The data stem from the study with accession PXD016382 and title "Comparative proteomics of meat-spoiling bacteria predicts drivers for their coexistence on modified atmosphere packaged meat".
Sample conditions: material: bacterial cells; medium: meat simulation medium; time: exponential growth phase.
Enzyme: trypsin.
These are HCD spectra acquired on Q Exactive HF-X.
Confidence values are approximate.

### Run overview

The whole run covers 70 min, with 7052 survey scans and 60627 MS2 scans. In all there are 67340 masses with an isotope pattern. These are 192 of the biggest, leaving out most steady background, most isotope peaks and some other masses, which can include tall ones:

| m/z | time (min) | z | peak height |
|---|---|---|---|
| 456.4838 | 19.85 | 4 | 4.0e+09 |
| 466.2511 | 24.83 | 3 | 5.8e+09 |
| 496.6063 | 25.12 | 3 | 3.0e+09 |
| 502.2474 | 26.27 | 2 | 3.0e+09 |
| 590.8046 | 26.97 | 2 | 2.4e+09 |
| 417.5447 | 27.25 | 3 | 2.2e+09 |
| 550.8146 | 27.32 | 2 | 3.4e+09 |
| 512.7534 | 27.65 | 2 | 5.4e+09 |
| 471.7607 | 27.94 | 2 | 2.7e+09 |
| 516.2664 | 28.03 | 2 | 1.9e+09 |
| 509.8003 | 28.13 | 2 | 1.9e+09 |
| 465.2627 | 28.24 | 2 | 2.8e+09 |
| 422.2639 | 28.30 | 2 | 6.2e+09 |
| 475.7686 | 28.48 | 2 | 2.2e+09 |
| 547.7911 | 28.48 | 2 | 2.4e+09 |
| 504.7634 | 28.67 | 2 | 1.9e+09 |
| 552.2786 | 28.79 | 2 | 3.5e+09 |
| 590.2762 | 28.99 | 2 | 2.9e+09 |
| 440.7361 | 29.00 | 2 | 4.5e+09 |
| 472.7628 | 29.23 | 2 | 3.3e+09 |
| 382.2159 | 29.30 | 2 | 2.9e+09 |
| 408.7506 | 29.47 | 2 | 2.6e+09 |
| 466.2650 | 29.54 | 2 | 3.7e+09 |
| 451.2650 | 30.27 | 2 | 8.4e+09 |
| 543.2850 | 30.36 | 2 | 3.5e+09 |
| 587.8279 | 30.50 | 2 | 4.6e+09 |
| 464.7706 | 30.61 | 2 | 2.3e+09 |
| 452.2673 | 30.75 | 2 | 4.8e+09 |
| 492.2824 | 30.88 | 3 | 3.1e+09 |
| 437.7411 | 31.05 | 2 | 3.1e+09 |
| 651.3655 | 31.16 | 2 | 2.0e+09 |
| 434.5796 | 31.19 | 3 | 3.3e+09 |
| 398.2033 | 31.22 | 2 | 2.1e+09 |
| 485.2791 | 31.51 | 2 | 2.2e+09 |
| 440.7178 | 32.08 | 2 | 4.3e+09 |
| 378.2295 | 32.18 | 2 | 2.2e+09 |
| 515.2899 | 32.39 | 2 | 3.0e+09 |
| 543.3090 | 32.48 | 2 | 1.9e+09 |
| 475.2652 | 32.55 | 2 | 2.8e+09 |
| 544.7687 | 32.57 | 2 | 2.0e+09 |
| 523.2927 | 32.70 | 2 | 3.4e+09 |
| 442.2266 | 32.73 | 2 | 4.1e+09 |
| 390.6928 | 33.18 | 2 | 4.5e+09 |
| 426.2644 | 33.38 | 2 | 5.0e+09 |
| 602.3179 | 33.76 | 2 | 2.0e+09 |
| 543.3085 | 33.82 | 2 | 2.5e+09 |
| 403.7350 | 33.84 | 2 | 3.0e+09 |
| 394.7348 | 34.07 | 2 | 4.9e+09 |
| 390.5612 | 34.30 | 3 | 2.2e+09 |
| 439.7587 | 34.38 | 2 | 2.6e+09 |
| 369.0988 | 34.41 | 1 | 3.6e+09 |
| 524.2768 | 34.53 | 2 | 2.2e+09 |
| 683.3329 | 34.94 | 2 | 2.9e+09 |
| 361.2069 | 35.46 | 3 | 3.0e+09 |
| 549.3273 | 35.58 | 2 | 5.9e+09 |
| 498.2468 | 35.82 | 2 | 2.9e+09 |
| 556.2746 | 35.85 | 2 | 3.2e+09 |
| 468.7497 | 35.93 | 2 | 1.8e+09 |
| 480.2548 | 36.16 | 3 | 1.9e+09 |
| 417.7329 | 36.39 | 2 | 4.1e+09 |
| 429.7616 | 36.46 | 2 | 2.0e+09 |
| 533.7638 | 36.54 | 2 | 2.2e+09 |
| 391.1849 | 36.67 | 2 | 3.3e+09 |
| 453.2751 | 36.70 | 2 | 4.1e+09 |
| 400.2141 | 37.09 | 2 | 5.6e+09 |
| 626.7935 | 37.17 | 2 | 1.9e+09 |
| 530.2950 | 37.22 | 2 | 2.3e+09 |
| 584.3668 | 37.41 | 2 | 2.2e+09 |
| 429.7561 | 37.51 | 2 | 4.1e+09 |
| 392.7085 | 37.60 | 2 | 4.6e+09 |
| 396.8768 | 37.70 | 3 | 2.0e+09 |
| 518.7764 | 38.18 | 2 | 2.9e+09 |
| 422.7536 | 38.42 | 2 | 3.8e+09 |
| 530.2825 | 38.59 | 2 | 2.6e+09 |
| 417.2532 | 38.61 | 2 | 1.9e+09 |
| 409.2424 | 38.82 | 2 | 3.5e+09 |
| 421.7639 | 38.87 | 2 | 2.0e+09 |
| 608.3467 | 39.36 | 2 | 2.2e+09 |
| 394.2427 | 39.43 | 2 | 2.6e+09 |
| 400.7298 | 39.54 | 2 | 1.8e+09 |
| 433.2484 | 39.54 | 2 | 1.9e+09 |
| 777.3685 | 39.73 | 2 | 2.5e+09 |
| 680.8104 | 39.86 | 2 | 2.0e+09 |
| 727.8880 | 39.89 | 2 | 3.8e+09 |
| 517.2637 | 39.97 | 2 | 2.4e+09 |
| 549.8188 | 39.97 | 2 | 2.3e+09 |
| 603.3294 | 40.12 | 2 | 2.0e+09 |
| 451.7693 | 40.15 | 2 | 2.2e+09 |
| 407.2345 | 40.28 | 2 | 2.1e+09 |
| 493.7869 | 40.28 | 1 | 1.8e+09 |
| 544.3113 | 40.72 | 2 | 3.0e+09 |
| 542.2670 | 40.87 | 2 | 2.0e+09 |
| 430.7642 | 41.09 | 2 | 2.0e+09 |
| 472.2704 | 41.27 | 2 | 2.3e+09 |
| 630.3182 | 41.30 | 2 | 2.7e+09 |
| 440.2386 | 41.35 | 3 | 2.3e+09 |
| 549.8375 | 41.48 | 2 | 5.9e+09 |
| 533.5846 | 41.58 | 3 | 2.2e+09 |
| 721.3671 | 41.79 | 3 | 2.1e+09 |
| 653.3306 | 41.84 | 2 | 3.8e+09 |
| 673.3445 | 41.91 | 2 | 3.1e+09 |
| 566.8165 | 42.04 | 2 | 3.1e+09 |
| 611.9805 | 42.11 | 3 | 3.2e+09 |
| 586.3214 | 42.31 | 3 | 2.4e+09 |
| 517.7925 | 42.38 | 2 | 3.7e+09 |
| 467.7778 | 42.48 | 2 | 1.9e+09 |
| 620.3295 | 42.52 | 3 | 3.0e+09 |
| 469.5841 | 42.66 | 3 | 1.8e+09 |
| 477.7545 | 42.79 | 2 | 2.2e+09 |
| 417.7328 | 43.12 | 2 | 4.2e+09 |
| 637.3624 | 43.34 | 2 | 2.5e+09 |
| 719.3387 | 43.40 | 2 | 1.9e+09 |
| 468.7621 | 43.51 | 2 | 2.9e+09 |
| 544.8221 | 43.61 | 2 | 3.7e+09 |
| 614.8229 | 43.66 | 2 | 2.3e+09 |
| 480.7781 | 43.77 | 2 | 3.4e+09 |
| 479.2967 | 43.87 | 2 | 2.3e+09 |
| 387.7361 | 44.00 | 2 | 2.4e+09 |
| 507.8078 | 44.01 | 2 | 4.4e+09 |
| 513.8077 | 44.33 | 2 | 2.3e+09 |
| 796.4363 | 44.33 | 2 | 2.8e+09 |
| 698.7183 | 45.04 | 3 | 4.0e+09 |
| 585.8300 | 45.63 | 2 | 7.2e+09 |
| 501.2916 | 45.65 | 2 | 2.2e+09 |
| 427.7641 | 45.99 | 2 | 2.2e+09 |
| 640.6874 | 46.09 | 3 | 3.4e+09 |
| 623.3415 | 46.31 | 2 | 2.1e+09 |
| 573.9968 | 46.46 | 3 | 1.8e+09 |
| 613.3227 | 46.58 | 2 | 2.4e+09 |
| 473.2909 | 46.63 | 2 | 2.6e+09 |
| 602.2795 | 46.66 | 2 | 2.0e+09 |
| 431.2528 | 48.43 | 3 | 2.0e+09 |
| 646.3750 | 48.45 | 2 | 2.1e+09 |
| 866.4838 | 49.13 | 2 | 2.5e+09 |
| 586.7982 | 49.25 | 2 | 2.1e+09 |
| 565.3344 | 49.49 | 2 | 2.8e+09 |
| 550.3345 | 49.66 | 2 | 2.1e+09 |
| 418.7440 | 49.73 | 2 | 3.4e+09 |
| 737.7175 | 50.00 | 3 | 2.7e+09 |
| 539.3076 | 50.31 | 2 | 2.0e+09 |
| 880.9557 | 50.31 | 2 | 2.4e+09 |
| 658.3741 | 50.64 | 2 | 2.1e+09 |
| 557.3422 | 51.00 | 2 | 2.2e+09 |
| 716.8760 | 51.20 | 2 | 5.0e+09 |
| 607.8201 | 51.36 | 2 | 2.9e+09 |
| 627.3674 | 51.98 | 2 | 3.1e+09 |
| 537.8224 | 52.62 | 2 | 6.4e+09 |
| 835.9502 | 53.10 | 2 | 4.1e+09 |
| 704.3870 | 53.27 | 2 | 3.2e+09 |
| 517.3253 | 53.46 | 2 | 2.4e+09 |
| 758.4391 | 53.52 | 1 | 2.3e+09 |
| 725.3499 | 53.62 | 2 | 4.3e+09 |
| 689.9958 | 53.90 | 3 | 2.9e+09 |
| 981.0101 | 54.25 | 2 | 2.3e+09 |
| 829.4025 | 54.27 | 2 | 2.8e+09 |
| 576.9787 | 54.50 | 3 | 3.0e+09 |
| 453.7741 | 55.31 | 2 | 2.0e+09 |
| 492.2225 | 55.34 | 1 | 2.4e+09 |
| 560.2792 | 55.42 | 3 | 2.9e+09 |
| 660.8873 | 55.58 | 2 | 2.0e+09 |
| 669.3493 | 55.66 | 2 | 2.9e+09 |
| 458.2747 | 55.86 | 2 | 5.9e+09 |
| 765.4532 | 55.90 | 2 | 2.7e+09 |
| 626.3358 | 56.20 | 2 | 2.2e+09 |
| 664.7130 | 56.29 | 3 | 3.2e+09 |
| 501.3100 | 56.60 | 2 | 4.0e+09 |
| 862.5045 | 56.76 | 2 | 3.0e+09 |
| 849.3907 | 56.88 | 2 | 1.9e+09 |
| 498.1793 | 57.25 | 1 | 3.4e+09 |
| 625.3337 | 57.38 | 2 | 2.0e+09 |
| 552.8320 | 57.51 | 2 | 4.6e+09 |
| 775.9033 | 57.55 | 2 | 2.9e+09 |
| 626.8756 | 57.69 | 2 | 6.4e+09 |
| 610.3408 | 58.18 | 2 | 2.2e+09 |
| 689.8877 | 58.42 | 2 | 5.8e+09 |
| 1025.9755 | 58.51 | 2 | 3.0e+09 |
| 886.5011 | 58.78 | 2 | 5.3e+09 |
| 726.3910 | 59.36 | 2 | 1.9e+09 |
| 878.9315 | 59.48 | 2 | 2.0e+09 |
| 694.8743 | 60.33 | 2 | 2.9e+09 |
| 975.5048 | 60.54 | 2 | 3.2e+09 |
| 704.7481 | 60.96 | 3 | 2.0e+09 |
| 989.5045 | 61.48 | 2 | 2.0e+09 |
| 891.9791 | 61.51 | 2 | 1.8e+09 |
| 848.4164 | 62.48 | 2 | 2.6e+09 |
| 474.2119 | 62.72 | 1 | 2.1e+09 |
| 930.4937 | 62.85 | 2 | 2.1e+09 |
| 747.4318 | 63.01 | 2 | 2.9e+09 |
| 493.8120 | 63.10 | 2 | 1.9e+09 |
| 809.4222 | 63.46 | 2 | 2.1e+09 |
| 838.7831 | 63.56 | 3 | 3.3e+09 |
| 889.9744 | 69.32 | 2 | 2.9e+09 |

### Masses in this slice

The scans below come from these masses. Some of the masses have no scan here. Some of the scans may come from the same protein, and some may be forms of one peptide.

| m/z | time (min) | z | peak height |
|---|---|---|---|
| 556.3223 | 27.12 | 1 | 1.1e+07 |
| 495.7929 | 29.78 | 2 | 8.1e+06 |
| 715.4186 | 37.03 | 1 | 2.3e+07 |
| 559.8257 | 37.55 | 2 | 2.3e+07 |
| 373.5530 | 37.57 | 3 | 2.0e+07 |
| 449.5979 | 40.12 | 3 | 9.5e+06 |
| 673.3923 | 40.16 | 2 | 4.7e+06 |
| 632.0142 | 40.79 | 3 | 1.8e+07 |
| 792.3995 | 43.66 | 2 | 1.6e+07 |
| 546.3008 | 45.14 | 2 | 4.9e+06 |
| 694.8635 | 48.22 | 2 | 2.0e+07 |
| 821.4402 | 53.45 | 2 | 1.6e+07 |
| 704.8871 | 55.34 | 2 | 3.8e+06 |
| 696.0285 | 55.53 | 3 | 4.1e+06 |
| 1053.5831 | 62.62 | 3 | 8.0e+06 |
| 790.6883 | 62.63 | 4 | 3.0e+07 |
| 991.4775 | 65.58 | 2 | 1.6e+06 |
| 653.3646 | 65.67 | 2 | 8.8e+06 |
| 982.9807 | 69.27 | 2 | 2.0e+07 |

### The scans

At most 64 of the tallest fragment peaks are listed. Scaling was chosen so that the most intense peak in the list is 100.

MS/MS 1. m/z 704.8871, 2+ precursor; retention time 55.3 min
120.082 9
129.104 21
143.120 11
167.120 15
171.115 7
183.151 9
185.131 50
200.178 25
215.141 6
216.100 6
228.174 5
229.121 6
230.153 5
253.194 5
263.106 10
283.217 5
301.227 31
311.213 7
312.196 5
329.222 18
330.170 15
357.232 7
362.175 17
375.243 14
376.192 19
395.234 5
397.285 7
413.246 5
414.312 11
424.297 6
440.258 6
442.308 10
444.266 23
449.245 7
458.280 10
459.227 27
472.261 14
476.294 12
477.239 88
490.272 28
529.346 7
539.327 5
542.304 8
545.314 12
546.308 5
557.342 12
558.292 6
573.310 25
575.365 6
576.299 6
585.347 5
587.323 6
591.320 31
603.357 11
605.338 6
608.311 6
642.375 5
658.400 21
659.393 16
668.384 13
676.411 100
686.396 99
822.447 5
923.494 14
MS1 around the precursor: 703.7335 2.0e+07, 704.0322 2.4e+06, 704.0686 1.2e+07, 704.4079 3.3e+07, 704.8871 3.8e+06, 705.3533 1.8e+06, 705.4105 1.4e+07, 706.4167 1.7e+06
What each peak is: no ion series assigned
Peptide matches: no reliable match

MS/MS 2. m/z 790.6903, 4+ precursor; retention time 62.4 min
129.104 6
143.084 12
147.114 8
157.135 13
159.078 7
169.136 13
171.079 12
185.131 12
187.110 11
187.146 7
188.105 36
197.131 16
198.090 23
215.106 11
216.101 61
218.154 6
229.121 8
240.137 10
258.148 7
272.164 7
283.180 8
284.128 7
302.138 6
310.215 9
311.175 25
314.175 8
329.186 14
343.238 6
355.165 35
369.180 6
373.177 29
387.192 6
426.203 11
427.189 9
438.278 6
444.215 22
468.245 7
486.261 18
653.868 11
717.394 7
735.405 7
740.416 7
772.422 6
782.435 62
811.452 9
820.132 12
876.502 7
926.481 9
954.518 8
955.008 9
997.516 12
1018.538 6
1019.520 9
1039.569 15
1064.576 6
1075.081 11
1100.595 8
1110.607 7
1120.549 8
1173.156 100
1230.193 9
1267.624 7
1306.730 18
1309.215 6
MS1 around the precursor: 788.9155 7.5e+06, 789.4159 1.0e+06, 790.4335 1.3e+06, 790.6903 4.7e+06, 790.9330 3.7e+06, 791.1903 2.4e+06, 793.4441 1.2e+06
What each peak is:
  147.114 y1 +K
  218.154 y2 +A
  740.416 y8
  811.452 y9 +A
  926.481 y10 +D
  997.516 y11 +A
  1110.607 y12 +I
  1306.730 y14 +PV
  653.868 y14²⁺
  735.405 y15²⁺ +Y
  954.518 y19²⁺
  1018.538 y20²⁺ +Q
  1075.081 y21²⁺ +L
  1173.156 y23²⁺ +PV
  782.435 y23³⁺
  820.132 y24³⁺ +I
  216.101 b2 +NT
  329.186 b3 +I
  444.215 b4 +D
  129.104 y1-H2O
  198.090 b2-H2O
  311.175 b3-H2O
  426.203 b4-H2O
  427.189 b4-NH3
  188.105 a2
  143.084 internal-AA
  157.135 internal-AI-CO
  159.078 internal-SA
  169.136 internal-PV-CO
  185.131 internal-AI
  187.110 internal-VS
  197.131 internal-PV
  215.106 internal-DV
  229.121 internal-ID
  240.137 internal-VSA-H2O
  258.148 internal-VSA
  272.164 internal-SAI
  284.128 internal-DVS-H2O
  302.138 internal-DVS
  310.215 internal-IPV
  373.177 internal-DVSA
  438.278 internal-PVLQ
Peptide matches:
1. NTIDVSAIPVLQSLTHYPVIADASHAAGVAK picked at isotope +1: 0.99
From: 3-deoxy-7-phosphoheptulonate synthase (aroF, A0AB35G0V1)

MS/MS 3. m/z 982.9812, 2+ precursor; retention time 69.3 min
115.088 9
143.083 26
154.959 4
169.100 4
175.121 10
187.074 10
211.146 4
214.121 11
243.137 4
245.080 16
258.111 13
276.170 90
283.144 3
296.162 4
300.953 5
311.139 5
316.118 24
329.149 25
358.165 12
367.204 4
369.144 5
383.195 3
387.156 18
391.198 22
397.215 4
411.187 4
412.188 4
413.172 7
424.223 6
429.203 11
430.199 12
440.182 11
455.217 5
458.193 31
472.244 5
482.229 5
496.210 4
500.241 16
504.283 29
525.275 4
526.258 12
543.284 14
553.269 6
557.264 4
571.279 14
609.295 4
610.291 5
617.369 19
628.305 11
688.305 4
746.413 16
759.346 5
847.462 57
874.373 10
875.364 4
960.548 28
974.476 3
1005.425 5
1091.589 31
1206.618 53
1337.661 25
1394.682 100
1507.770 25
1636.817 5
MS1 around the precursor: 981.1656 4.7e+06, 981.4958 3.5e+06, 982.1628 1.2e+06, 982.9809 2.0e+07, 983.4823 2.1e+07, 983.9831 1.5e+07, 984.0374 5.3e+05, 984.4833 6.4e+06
What each peak is:
  175.121 y1 +R
  276.170 y2 +T
  391.198 y3 +D
  504.283 y4 +L
  617.369 y5 +I
  746.413 y6 +E
  847.462 y7 +T
  960.548 y8 +I
  1091.589 y9 +M
  1206.618 y10 +D
  1337.661 y11 +M
  1394.682 y12 +G
  1507.770 y13 +L
  1636.817 y14 +E
  143.083 b2 +AA
  214.121 b3 +A
  329.149 b4 +D
  458.193 b5 +E
  571.279 b6 +L
  628.305 b7 +G
  759.346 b8 +M
  874.373 b9 +D
  311.139 b4-H2O
  440.182 b5-H2O
  553.269 b6-H2O
  610.291 b7-H2O
  115.088 a2
  430.199 a5
  543.284 a6
  974.476 prec-NH3²⁺
  187.074 internal-AD
  243.137 internal-EL
  245.080 internal-DE
  258.111 internal-AAD
  316.118 internal-ADE
  358.165 internal-DEL
  387.156 internal-AADE
  429.203 internal-ADEL
Peptide matches:
1. AAADELGMDMITEILDTR: 0.99
From: 3-deoxy-7-phosphoheptulonate synthase (aroF, A0AB35G0V1)

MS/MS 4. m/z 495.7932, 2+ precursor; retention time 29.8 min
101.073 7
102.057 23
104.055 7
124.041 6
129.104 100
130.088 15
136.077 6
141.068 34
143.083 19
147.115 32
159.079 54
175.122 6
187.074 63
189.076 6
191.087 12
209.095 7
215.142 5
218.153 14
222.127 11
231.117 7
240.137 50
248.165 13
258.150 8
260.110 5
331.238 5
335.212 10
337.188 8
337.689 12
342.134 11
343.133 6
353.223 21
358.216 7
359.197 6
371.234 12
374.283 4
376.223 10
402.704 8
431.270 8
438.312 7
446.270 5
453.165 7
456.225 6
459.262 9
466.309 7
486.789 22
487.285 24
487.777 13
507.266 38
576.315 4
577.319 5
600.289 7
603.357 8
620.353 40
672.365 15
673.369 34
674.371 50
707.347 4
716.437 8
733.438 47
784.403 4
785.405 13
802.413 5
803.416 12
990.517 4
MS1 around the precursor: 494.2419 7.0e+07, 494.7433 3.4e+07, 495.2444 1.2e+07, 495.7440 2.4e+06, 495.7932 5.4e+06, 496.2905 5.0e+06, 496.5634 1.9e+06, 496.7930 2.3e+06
What each peak is:
  147.115 y1 +K
  248.165 y2 +T
  376.223 y3 +Q
  507.266 y4 +M
  620.353 y5 +I
  733.438 y6 +L
  431.270 y7²⁺ +K
  258.150 b2 +EK
  371.234 b3 +L
  129.104 y1-H2O
  130.088 y1-NH3
  359.197 y3-NH3
  358.216 y6-H2O²⁺
  240.137 b2-H2O
  353.223 b3-H2O
  466.309 b4-H2O
  102.057 a1
  486.789 prec-H2O²⁺
  101.073 immonium Q
  104.055 immonium M
Peptide matches:
1. EKLIMQTK: 0.99
From: Primosomal protein DnaI (dnaI, A0AB35FY31)

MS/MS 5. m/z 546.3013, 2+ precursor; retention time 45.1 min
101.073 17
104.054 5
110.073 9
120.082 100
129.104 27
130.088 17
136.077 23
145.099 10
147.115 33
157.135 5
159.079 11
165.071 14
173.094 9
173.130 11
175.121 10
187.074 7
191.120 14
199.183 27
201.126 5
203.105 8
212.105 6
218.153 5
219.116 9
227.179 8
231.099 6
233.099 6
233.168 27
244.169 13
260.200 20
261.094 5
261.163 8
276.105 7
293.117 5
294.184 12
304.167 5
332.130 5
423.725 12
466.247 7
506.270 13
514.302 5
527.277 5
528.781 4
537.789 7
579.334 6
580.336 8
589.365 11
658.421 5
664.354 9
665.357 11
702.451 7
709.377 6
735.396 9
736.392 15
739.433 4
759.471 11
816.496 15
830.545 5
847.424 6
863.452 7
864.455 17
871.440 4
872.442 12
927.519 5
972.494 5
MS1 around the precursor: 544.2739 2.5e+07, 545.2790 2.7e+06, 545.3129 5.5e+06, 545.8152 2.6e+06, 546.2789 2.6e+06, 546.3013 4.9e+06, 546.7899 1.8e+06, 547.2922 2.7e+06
What each peak is:
  147.115 y1 +K
  260.200 y2 +L
  589.365 y5 +SEI
  702.451 y6 +L
  816.496 y7 +N
  276.105 b2 +M[Oxidation]Q
  129.104 y1-H2O
  130.088 y1-NH3
  927.519 y8-NH3
  212.105 b2-CH4SO
  514.302 prec-CH4SO²⁺
  537.789 prec-NH3²⁺
  101.073 immonium Q
  104.054 immonium M
Peptide matches:
1. M[Oxidation]QNLSEILK: 0.99
From: Primosomal protein DnaI (dnaI, A0AB35FY31)

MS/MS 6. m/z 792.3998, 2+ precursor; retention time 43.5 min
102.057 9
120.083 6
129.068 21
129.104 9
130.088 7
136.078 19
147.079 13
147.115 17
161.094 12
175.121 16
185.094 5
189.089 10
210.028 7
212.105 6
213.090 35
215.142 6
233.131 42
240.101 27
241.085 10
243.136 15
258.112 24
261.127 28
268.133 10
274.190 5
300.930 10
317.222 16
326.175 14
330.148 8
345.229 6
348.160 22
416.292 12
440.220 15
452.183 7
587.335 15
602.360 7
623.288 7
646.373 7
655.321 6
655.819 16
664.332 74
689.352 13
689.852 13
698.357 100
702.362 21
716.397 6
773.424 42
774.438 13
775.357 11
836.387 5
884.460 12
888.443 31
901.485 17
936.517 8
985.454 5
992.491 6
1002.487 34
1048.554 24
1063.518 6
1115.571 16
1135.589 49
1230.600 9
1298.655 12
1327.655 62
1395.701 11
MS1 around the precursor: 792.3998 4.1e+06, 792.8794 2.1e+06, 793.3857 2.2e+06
What each peak is:
  147.115 y1 +K
  317.222 y3 +GL
  416.292 y4 +V
  602.360 y6 +GE
  716.397 y7 +N
  773.424 y8 +G
  901.485 y9 +Q
  1048.554 y10 +F
  1135.589 y11 +S
  1298.655 y12 +Y
  1395.701 y13 +P
  698.357 y13²⁺
  189.089 b2 +TS
  129.104 y1-H2O
  130.088 y1-NH3
  884.460 y9-NH3
  689.352 y13-H2O²⁺
  268.133 b3-H2O
  161.094 a2
  330.148 internal-SPY-H2O
  348.160 internal-SPY
  623.288 internal-PYSFQ
  102.057 immonium E
  120.083 immonium F
  136.078 immonium Y
  689.852 y13-H2O²⁺ M+1
Peptide matches:
1. TSPYSFQGNGEVGLK: 0.99
From: 3-deoxy-7-phosphoheptulonate synthase (aroF, A0AB35G0V1)

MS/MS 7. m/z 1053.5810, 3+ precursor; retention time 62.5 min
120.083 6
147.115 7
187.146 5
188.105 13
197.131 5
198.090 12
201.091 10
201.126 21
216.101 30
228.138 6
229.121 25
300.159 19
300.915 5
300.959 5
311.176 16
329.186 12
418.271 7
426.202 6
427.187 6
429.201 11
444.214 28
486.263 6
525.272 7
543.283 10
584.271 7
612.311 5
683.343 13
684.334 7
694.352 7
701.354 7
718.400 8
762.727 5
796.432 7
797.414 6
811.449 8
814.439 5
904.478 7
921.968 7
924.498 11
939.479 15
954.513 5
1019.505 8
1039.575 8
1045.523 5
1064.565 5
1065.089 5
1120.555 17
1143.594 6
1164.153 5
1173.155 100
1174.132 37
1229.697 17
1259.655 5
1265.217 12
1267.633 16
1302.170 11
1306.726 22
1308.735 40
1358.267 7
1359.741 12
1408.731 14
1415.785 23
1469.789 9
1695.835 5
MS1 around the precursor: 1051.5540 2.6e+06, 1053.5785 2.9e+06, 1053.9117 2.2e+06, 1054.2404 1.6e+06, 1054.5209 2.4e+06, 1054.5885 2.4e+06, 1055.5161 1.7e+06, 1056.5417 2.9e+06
What each peak is:
  147.115 y1 +K
  811.449 y9
  1306.726 y14
  1469.789 y15 +Y
  954.513 y19²⁺
  1173.155 y23²⁺
  1229.697 y24²⁺ +I
  1265.217 y25²⁺ +A
  1308.735 y26²⁺ +S
  1358.267 y27²⁺ +V
  1415.785 y28²⁺ +D
  216.101 b2 +NT
  329.186 b3 +I
  444.214 b4 +D
  543.283 b5 +V
  701.354 b7 +SA
  814.439 b8 +I
  201.126 y2-NH3
  1164.153 y23-H2O²⁺
  198.090 b2-H2O
  311.176 b3-H2O
  426.202 b4-H2O
  427.187 b4-NH3
  525.272 b5-H2O
  612.311 b6-H2O
  683.343 b7-H2O
  684.334 b7-NH3
  796.432 b8-H2O
  797.414 b8-NH3
  188.105 a2
  197.131 internal-PV
  228.138 internal-AGV
  229.121 internal-ID
  300.159 internal-IAD
Peptide matches:
1. NTIDVSAIPVLQSLTHYPVIADASHAAGVAK: 0.90
From: 3-deoxy-7-phosphoheptulonate synthase (aroF, A0AB35G0V1)

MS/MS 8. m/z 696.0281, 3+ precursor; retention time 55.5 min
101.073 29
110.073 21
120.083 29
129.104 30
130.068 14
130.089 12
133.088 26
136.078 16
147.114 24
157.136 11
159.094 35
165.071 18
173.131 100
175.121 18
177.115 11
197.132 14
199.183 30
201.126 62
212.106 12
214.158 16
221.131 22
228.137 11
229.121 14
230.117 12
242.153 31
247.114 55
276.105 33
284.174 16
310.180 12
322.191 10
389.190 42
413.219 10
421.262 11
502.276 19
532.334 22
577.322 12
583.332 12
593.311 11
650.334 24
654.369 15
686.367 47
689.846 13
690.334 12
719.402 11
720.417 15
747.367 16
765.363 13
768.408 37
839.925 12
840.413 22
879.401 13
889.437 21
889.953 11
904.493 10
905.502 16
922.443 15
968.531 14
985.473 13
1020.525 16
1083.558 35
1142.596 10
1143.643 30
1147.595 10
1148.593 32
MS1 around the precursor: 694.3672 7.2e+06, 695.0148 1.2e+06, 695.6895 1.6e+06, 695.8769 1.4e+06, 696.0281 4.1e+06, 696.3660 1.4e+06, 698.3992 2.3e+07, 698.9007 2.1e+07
What each peak is:
  147.114 y1 +K
  284.174 y2 +H
  413.219 y3 +E
  583.332 y5 +AV
  654.369 y6 +A
  768.408 y7 +N
  968.531 y9 +SI
  1083.558 y10 +D
  276.105 b2 +M[Oxidation]Q
  389.190 b3 +L
  502.276 b4 +I
  889.437 b7 +SWN
  129.104 y1-H2O
  130.089 y1-NH3
  212.106 b2-CH4SO
  242.153 internal-AAV
  101.073 immonium Q
  110.073 immonium H
  159.094 immonium W
Peptide matches:
1. M[Oxidation]QLISWNIDSINAAVEHK picked at isotope +1: 0.99
From: Exodeoxyribonuclease III (xth, A0AB35G034)

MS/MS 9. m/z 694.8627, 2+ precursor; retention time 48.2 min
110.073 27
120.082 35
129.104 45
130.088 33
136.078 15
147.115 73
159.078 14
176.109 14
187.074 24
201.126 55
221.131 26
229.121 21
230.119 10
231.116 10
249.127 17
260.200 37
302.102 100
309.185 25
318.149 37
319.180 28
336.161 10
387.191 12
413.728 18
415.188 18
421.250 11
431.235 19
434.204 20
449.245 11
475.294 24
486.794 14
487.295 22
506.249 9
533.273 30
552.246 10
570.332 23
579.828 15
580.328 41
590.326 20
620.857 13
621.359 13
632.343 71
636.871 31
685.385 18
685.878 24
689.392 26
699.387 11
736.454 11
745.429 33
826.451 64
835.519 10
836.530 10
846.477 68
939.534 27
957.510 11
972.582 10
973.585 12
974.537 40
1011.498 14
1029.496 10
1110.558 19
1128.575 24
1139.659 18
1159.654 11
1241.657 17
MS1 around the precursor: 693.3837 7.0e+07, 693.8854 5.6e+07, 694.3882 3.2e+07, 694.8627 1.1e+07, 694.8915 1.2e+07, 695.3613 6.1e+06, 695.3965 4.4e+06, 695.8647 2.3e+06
What each peak is:
  319.180 y3 +SGR
  434.204 y4 +D
  533.273 y5 +V
  632.343 y6 +V
  745.429 y7 +I
  846.477 y8 +T
  974.537 y9 +Q
  187.074 b2 +DA
  302.102 b3 +D
  415.188 b4 +L
  957.510 y9-NH3
  159.078 a2
  387.191 a4
Peptide matches:
1. DADLQTIVVDSGR: 0.99
From: Primosomal protein DnaI (dnaI, A0AB35FY31)

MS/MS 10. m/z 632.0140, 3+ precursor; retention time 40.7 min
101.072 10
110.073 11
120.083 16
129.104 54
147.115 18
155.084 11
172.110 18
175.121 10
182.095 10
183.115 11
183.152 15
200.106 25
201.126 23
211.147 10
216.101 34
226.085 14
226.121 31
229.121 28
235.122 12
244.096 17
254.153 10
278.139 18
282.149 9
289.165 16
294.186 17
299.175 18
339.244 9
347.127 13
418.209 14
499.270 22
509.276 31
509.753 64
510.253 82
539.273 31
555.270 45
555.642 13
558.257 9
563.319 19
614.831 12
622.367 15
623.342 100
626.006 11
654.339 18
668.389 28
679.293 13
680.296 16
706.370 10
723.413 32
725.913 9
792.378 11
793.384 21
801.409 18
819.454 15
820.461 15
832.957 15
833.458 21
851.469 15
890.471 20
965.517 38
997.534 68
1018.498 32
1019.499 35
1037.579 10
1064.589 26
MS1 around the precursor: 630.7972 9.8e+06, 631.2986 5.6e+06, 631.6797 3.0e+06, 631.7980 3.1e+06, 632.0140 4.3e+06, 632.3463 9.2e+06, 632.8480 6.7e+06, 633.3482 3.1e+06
What each peak is:
  175.121 y1 +R
  289.165 y2 +N
  418.209 y3 +E
  555.270 y4 +H
  278.139 y4²⁺
  654.339 y5 +V
  801.409 y6 +F
  997.534 y8 +PV
  499.270 y8²⁺
  563.319 y9²⁺ +K
  668.389 y11²⁺ +PI
  832.957 y14²⁺ +TNN
  555.642 y14³⁺
  890.471 y15²⁺ +D
  229.121 b2 +LD
  558.257 b5 +TNN
  201.126 a2
  626.006 prec-NH3³⁺
  339.244 internal-PIK
  110.073 immonium H
  120.083 immonium F
  833.458 y14²⁺ M+1
Peptide matches:
1. LDTNNPIKPVFVHENR picked at isotope +1: 0.99
From: 3-deoxy-7-phosphoheptulonate synthase (aroF, A0AB35G0V1)

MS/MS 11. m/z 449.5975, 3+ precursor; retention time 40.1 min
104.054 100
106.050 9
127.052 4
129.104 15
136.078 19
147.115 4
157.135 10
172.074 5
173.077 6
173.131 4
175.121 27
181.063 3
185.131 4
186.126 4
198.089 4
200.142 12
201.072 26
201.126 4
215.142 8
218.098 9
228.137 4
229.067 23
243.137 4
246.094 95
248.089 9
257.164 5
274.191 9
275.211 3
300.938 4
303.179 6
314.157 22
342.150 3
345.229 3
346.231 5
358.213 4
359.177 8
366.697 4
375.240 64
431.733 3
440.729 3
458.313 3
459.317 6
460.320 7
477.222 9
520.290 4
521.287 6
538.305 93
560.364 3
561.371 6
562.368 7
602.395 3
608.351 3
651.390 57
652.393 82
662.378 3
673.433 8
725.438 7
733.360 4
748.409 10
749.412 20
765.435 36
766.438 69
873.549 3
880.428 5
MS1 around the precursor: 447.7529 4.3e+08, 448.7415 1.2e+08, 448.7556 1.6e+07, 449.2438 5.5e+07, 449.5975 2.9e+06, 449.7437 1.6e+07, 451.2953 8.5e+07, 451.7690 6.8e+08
What each peak is:
  147.115 y1 +K
  275.211 y2 +K
  602.395 y5 +EVV
  673.433 y6 +A
  873.549 y8 +SL
  243.137 b2 +IE
  129.104 y1-H2O
  215.142 a2
Peptide matches:
1. IEETSLAEVVKK picked at isotope +1: 0.65
From: Primosomal protein DnaI (dnaI, A0AB35FY31), if the peptide is right

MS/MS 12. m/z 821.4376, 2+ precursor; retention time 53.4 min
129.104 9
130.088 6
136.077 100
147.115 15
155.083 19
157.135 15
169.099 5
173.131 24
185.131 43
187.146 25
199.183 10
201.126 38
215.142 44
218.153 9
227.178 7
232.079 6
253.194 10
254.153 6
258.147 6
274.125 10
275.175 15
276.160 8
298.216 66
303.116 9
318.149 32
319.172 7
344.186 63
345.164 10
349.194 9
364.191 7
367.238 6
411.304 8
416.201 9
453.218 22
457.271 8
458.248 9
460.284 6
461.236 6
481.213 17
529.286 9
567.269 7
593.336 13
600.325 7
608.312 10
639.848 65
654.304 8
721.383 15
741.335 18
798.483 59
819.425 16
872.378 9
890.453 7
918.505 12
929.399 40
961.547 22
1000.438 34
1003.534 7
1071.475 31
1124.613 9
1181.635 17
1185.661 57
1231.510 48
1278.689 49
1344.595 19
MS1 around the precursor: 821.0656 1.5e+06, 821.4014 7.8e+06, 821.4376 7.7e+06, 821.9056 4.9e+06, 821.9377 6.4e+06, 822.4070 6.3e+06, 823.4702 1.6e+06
What each peak is:
  147.115 y1 +K
  276.160 y2 +E
  460.284 y4 +AI
  798.483 y7 +PQL
  961.547 y8 +Y
  1124.613 y9 +Y
  1181.635 y10 +G
  1278.689 y11 +P
  639.848 y11²⁺
  721.383 y12²⁺ +Y
  201.126 b2 +SL
  364.191 b3 +Y
  129.104 y1-H2O
  130.088 y1-NH3
  258.147 y2-H2O
  173.131 a2
  298.216 internal-LAI
  318.149 internal-YPG
  481.213 internal-YPGY
  136.077 immonium Y
Peptide matches:
1. SLYPGYYPQLAIEK: 0.99
From: Primosomal protein DnaI (dnaI, A0AB35FY31)
Probably mixed in: TLEIPAVVGSEVATQK, charge 2, m/z 821.47; its peaks: b2 215.142, y2 275.175, b3 344.186, b4 457.271, y9 918.505, y12 1185.661

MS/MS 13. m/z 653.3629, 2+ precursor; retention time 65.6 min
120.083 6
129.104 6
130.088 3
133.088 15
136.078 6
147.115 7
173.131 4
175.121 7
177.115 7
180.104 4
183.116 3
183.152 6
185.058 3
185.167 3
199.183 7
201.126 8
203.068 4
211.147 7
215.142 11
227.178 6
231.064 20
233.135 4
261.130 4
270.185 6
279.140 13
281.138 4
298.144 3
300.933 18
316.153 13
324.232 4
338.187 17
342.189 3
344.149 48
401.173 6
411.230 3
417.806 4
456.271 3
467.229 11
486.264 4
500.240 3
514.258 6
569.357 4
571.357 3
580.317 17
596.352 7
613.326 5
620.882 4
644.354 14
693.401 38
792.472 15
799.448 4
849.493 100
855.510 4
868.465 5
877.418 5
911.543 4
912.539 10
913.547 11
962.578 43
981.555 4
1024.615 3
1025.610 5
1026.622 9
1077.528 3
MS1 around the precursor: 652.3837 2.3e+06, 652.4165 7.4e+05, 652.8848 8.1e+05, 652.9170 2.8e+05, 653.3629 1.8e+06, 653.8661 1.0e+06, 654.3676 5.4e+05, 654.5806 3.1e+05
What each peak is:
  175.121 y1 +R
  338.187 y2 +Y
  467.229 y3 +E
  580.317 y4 +L
  693.401 y5 +I
  792.472 y6 +V
  849.493 y7 +G
  962.578 y8 +L
  231.064 b2 +DD
  344.149 b3 +I
  514.258 b5 +LG
  613.326 b6 +V
  203.068 a2
  316.153 a3
  486.264 a5
  644.354 prec-H2O²⁺
  199.183 internal-IL-CO
  227.178 internal-IL
  270.185 internal-LGV
  136.078 immonium Y
Peptide matches:
1. DDILGVILEYR: 0.99
From: Primosomal protein DnaI (dnaI, A0AB35FY31)

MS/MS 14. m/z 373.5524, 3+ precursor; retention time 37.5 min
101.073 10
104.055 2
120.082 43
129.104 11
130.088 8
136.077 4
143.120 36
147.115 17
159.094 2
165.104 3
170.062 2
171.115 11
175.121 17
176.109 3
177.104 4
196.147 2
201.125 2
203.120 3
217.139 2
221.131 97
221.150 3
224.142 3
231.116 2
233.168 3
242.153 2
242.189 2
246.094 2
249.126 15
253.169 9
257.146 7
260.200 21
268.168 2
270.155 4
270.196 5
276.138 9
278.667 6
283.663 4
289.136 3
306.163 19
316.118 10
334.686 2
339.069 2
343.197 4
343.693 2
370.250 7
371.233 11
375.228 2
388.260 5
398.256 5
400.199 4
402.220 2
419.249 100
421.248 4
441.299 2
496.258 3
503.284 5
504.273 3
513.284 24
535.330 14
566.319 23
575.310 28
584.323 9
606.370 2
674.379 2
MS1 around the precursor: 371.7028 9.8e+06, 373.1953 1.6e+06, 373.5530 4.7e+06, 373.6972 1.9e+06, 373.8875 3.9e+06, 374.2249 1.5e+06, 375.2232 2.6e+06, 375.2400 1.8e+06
What each peak is:
  147.115 y1 +K
  260.200 y2 +L
  388.260 y3 +Q
  535.330 y4 +F
  268.168 y4²⁺
  606.370 y5 +A
  503.284 y8²⁺ +RQD
  270.196 b2 +LR
  398.256 b3 +Q
  513.284 b4 +D
  257.146 b4²⁺
  584.323 b5 +A
  129.104 y1-H2O
  130.088 y1-NH3
  242.189 y2-H2O
  370.250 y3-H2O
  371.233 y3-NH3
  253.169 b2-NH3
  496.258 b4-NH3
  283.663 b5-H2O²⁺
  400.199 internal-RQD
  101.073 immonium Q
  120.082 immonium F
Peptide matches:
1. LRQDAFQLK: 0.99
From: Primosomal protein DnaI (dnaI, A0AB35FY31)

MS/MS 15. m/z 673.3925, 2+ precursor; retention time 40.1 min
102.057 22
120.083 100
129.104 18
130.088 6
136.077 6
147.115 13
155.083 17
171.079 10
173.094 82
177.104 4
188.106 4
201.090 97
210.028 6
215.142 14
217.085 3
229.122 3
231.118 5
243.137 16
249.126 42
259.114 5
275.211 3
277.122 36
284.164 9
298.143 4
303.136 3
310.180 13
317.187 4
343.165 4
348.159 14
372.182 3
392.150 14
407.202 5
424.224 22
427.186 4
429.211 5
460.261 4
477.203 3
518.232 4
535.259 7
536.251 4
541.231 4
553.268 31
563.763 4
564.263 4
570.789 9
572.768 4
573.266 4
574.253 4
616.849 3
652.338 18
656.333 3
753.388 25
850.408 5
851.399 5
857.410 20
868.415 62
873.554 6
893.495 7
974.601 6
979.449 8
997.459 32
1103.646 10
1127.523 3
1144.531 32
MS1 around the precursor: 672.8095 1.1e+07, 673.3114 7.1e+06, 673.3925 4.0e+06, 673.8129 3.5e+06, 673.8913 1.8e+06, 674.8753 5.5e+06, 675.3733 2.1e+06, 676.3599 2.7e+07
What each peak is:
  147.115 y1 +K
  275.211 y2 +K
  873.554 y8
  974.601 y9 +T
  1103.646 y10 +E
  616.849 y11²⁺ +E
  243.137 b2 +IE
  372.182 b3 +E
  129.104 y1-H2O
  130.088 y1-NH3
  215.142 a2
  102.057 immonium E
Peptide matches:
1. IEETSLAEVVKK: 0.90
From: Primosomal protein DnaI (dnaI, A0AB35FY31)
Probably mixed in: AEFEDTVENYK, charge 2, m/z 672.81; its peaks: b2 201.090, y2 310.180, b3 348.159, y3 424.224, b4 477.203, y4 553.268, y5 652.338, y6 753.388, y7 868.415, y8 997.459, y9 1144.531

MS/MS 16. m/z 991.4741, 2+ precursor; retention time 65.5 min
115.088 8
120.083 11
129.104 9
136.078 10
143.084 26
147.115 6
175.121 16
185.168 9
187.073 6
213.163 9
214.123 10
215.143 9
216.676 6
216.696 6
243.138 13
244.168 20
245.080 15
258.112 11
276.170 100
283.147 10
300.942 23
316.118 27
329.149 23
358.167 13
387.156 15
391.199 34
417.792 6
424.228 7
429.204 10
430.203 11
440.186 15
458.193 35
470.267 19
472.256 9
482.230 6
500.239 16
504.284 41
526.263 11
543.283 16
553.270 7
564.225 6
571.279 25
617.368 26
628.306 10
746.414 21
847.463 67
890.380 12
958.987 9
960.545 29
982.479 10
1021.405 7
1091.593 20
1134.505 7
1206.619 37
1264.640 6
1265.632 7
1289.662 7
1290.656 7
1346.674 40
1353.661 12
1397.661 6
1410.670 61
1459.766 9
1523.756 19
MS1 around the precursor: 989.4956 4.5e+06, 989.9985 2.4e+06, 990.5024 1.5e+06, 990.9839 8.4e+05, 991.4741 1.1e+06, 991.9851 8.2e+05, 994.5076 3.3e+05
What each peak is:
  175.121 y1 +R
  276.170 y2 +T
  391.199 y3 +D
  504.284 y4 +L
  617.368 y5 +I
  746.414 y6 +E
  847.463 y7 +T
  960.545 y8 +I
  1091.593 y9 +M
  1206.619 y10 +D
  1353.661 y11 +M[Oxidation]
  1410.670 y12 +G
  1523.756 y13 +L
  143.084 b2 +AA
  214.123 b3 +A
  329.149 b4 +D
  458.193 b5 +E
  571.279 b6 +L
  628.306 b7 +G
  890.380 b9 +M[Oxidation]D
  1021.405 b10 +M
  1134.505 b11 +I
  1289.662 y11-CH4SO
  1346.674 y12-CH4SO
  1459.766 y13-CH4SO
  440.186 b5-H2O
  553.270 b6-H2O
  115.088 a2
  543.283 a6
  982.479 prec-NH3²⁺
  187.073 internal-AD
  215.143 internal-IT
  243.138 internal-EL
  245.080 internal-DE
  258.112 internal-AAD
  316.118 internal-ADE
  358.167 internal-DEL
  387.156 internal-AADE
  429.204 internal-ADEL
  1290.656 y11-CH4SO M+1
Peptide matches:
1. AAADELGM[Oxidation]DMITEILDTR picked at isotope +1: 0.99
From: 3-deoxy-7-phosphoheptulonate synthase (aroF, A0AB35G0V1)

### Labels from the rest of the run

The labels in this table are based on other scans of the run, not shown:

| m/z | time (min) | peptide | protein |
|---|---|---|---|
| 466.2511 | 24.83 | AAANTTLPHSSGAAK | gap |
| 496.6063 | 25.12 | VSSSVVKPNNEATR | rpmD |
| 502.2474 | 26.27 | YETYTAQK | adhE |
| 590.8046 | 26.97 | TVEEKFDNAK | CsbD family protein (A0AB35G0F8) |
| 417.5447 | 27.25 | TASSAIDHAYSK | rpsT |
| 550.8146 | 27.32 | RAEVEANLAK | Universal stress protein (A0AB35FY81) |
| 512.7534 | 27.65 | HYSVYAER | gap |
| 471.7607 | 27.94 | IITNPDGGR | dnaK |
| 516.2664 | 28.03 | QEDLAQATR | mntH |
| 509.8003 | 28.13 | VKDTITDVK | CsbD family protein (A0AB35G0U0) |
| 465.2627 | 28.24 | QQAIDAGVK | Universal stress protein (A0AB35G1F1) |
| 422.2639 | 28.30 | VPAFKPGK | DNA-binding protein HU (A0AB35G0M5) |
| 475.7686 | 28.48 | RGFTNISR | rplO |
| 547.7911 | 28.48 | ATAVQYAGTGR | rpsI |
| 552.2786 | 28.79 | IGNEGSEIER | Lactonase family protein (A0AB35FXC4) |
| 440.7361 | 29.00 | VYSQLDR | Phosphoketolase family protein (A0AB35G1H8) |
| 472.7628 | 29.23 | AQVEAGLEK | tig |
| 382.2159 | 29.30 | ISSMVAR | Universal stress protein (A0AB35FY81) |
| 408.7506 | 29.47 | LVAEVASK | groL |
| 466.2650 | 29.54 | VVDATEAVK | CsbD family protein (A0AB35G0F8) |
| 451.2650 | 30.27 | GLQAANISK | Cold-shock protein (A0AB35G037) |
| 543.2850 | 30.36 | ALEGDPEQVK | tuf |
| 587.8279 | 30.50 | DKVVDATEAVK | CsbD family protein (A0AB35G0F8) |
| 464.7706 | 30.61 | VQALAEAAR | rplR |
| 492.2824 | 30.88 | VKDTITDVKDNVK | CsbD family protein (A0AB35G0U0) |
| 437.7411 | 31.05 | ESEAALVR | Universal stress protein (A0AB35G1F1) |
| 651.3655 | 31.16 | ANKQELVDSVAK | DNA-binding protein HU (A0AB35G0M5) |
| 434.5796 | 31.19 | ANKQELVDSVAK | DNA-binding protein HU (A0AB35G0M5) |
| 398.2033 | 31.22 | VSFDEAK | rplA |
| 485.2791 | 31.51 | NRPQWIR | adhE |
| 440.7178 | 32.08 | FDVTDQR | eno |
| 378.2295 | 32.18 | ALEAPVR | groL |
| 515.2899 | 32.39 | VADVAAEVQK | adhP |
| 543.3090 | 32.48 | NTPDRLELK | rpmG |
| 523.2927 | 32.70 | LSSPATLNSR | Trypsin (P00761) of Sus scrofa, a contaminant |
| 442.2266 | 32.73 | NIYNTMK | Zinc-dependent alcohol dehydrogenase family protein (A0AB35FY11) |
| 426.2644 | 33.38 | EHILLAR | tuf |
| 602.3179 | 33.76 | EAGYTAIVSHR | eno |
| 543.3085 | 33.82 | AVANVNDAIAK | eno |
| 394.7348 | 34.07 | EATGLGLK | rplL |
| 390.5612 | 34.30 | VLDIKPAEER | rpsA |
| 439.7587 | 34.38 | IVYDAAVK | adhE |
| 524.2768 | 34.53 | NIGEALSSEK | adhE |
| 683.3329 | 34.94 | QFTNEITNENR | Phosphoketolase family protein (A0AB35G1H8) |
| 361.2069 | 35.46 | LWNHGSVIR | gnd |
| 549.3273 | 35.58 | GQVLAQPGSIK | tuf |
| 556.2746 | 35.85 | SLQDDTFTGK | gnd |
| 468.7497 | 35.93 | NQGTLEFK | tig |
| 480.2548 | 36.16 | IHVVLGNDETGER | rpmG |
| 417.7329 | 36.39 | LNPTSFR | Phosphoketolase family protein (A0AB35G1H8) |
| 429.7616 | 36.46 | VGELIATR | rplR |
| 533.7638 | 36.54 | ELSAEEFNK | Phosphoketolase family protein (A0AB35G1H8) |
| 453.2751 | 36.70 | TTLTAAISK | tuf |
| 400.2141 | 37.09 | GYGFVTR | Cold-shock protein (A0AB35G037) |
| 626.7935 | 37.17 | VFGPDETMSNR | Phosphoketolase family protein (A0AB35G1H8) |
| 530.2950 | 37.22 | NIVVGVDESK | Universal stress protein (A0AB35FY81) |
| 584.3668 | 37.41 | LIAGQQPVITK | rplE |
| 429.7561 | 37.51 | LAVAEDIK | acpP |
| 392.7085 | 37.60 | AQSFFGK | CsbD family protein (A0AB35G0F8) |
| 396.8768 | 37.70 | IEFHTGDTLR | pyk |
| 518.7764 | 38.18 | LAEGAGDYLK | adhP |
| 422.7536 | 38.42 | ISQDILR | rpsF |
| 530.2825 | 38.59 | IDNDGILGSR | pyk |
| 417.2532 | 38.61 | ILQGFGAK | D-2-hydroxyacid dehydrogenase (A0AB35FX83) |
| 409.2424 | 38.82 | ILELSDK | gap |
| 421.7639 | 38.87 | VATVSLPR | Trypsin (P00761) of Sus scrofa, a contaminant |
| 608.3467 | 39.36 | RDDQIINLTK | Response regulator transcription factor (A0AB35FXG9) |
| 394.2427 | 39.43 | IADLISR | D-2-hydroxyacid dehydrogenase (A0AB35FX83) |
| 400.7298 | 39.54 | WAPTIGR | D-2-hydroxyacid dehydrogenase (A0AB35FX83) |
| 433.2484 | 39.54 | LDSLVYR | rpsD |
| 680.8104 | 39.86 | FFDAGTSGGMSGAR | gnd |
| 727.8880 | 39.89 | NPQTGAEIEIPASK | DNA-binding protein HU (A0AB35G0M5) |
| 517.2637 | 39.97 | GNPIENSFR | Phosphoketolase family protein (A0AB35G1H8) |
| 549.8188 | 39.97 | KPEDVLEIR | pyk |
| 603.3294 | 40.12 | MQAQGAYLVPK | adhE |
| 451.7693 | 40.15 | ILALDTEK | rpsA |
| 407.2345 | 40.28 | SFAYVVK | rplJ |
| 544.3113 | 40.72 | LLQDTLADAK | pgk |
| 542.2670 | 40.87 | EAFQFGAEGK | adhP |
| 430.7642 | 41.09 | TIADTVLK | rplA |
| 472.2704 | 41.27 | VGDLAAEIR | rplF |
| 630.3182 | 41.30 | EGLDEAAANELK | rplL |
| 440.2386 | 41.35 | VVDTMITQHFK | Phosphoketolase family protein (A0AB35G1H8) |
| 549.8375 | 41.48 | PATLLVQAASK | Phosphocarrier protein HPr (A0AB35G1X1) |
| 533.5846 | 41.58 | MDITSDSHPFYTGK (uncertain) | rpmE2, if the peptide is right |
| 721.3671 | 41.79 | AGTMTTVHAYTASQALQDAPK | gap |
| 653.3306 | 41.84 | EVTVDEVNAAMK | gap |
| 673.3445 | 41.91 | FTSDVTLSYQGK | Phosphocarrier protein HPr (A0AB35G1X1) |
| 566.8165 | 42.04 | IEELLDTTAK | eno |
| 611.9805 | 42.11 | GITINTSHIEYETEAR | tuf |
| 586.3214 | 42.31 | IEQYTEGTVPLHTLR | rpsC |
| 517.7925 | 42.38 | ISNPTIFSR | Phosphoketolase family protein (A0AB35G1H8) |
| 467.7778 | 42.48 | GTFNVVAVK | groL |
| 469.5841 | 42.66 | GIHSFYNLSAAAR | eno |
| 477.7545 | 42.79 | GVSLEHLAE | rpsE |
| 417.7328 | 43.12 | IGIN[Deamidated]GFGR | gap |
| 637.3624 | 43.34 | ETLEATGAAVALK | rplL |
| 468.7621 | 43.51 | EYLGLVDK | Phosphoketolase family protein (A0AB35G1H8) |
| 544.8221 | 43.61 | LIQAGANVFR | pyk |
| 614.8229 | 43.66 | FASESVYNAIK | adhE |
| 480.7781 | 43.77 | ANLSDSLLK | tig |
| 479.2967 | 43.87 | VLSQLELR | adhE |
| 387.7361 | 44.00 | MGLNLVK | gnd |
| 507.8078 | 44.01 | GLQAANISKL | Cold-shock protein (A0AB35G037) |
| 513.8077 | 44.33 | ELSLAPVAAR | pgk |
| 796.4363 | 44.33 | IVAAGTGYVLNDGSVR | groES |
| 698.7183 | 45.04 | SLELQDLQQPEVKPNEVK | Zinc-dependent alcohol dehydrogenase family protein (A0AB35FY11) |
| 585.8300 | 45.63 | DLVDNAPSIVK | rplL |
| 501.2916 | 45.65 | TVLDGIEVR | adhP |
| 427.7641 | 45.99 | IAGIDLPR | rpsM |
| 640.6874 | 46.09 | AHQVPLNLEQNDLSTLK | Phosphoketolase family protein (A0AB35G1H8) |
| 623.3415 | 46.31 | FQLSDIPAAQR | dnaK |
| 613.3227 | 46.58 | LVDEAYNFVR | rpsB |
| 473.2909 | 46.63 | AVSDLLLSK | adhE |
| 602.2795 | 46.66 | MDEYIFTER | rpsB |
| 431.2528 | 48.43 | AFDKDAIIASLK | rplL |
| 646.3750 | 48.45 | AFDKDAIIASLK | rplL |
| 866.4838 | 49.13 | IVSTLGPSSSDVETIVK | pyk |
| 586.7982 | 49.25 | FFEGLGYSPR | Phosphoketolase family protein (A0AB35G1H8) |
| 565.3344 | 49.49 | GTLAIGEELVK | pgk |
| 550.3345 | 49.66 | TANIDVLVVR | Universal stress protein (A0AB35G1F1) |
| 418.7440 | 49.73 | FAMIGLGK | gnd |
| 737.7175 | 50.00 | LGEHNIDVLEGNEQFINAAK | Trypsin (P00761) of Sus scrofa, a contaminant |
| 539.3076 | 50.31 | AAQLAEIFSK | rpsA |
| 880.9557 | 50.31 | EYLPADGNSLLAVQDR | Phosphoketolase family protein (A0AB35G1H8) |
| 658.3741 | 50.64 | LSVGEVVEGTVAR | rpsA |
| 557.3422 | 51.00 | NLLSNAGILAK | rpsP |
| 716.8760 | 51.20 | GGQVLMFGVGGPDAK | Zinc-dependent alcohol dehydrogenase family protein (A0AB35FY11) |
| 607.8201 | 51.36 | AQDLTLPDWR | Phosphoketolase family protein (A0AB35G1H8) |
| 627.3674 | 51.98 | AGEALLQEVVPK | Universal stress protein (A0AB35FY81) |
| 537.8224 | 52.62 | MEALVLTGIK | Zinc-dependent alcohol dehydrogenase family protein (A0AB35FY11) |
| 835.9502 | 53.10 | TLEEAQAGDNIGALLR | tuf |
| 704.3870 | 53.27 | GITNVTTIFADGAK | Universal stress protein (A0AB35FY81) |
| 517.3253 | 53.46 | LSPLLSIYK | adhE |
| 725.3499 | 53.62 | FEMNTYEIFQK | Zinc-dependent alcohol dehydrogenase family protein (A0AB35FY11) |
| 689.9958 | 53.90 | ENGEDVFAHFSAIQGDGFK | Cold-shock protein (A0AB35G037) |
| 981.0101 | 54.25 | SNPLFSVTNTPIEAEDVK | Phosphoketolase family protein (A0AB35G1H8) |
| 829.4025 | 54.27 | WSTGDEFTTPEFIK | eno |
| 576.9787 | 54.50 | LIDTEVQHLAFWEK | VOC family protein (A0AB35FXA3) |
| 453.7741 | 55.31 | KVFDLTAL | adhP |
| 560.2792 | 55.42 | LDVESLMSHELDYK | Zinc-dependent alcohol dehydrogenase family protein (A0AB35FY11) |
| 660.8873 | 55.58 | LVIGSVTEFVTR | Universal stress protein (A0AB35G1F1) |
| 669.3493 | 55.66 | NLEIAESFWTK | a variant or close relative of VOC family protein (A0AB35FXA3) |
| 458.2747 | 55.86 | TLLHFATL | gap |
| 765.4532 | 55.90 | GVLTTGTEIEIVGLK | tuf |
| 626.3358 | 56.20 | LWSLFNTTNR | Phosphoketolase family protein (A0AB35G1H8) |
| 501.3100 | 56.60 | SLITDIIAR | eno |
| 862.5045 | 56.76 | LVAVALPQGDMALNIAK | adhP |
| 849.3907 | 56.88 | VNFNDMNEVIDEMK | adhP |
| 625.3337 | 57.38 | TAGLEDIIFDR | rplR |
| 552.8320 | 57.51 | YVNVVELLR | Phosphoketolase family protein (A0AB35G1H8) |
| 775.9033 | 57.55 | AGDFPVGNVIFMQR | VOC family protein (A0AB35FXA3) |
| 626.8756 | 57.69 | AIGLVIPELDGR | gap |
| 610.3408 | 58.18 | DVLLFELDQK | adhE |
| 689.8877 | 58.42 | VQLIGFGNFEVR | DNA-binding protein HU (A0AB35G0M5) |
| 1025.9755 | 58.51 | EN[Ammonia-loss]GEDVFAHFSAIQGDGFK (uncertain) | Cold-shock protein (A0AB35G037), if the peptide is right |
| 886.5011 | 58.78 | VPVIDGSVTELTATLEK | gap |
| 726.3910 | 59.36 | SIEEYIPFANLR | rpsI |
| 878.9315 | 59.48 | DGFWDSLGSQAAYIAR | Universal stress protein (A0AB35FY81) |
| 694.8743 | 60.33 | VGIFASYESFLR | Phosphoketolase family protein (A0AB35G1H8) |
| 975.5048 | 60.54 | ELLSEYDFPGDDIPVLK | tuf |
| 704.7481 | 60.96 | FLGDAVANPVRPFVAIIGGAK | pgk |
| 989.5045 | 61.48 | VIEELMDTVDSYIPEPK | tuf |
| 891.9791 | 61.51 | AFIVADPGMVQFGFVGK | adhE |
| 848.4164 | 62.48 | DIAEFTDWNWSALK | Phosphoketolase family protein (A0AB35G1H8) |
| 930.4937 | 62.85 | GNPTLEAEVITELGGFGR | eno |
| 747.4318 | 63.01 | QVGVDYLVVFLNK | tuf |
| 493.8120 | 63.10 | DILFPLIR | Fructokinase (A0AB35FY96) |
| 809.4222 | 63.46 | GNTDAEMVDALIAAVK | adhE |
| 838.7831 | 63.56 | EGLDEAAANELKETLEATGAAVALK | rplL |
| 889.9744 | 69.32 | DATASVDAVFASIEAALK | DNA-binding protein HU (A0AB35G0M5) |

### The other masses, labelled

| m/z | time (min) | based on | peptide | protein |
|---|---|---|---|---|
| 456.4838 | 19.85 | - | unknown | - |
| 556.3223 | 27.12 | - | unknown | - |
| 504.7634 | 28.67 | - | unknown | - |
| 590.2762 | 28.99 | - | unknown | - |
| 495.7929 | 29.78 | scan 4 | EKLIMQTK | dnaI |
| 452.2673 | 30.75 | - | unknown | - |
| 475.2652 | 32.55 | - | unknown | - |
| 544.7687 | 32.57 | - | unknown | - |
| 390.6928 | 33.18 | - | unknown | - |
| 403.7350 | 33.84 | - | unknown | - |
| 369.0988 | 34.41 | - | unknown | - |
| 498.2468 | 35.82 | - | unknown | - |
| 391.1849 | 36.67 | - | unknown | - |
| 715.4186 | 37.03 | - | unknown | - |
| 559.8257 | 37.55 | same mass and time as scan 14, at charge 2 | LRQDAFQLK | dnaI |
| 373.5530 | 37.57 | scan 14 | LRQDAFQLK | dnaI |
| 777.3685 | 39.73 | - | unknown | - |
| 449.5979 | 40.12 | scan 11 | IEETSLAEVVKK picked at isotope +1 (uncertain) | dnaI, if the peptide is right |
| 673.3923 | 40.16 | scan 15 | IEETSLAEVVKK | dnaI |
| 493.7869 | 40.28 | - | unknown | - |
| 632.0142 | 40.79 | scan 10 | LDTNNPIKPVFVHENR picked at isotope +1 | aroF |
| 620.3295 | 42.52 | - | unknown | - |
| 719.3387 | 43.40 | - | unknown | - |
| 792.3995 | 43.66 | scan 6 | TSPYSFQGNGEVGLK | aroF |
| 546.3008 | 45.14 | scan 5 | M[Oxidation]QNLSEILK | dnaI |
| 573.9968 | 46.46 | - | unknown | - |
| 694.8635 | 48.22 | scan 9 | DADLQTIVVDSGR | dnaI |
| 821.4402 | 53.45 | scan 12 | SLYPGYYPQLAIEK | dnaI |
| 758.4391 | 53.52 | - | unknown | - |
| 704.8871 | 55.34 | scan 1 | unknown | - |
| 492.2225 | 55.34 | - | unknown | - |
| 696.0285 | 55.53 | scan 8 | M[Oxidation]QLISWNIDSINAAVEHK picked at isotope +1 | xth |
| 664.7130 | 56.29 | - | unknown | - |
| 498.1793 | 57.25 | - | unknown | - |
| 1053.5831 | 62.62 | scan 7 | NTIDVSAIPVLQSLTHYPVIADASHAAGVAK | aroF |
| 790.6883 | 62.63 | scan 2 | NTIDVSAIPVLQSLTHYPVIADASHAAGVAK picked at isotope +1 | aroF |
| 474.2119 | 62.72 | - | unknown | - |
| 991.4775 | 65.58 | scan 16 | AAADELGM[Oxidation]DMITEILDTR picked at isotope +1 | aroF |
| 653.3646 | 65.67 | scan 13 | DDILGVILEYR | dnaI |
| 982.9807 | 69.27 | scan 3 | AAADELGMDMITEILDTR | aroF |

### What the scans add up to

- Scans 2, 3, 6, 7, 10 and 16: 4 peptides of 3-deoxy-7-phosphoheptulonate synthase (aroF, A0AB35G0V1). These scans cover residues 18-33, 129-143, 147-164 and 244-274 of its 336 residues.
- Scans 4, 5, 9, 12, 13, 14 and 15: 7 peptides of Primosomal protein DnaI (dnaI, A0AB35FY31). These scans cover residues 1-9, 18-29, 47-55, 75-88, 122-134, 211-218 and 239-249 of its 308 residues. Scan 11 may belong here too.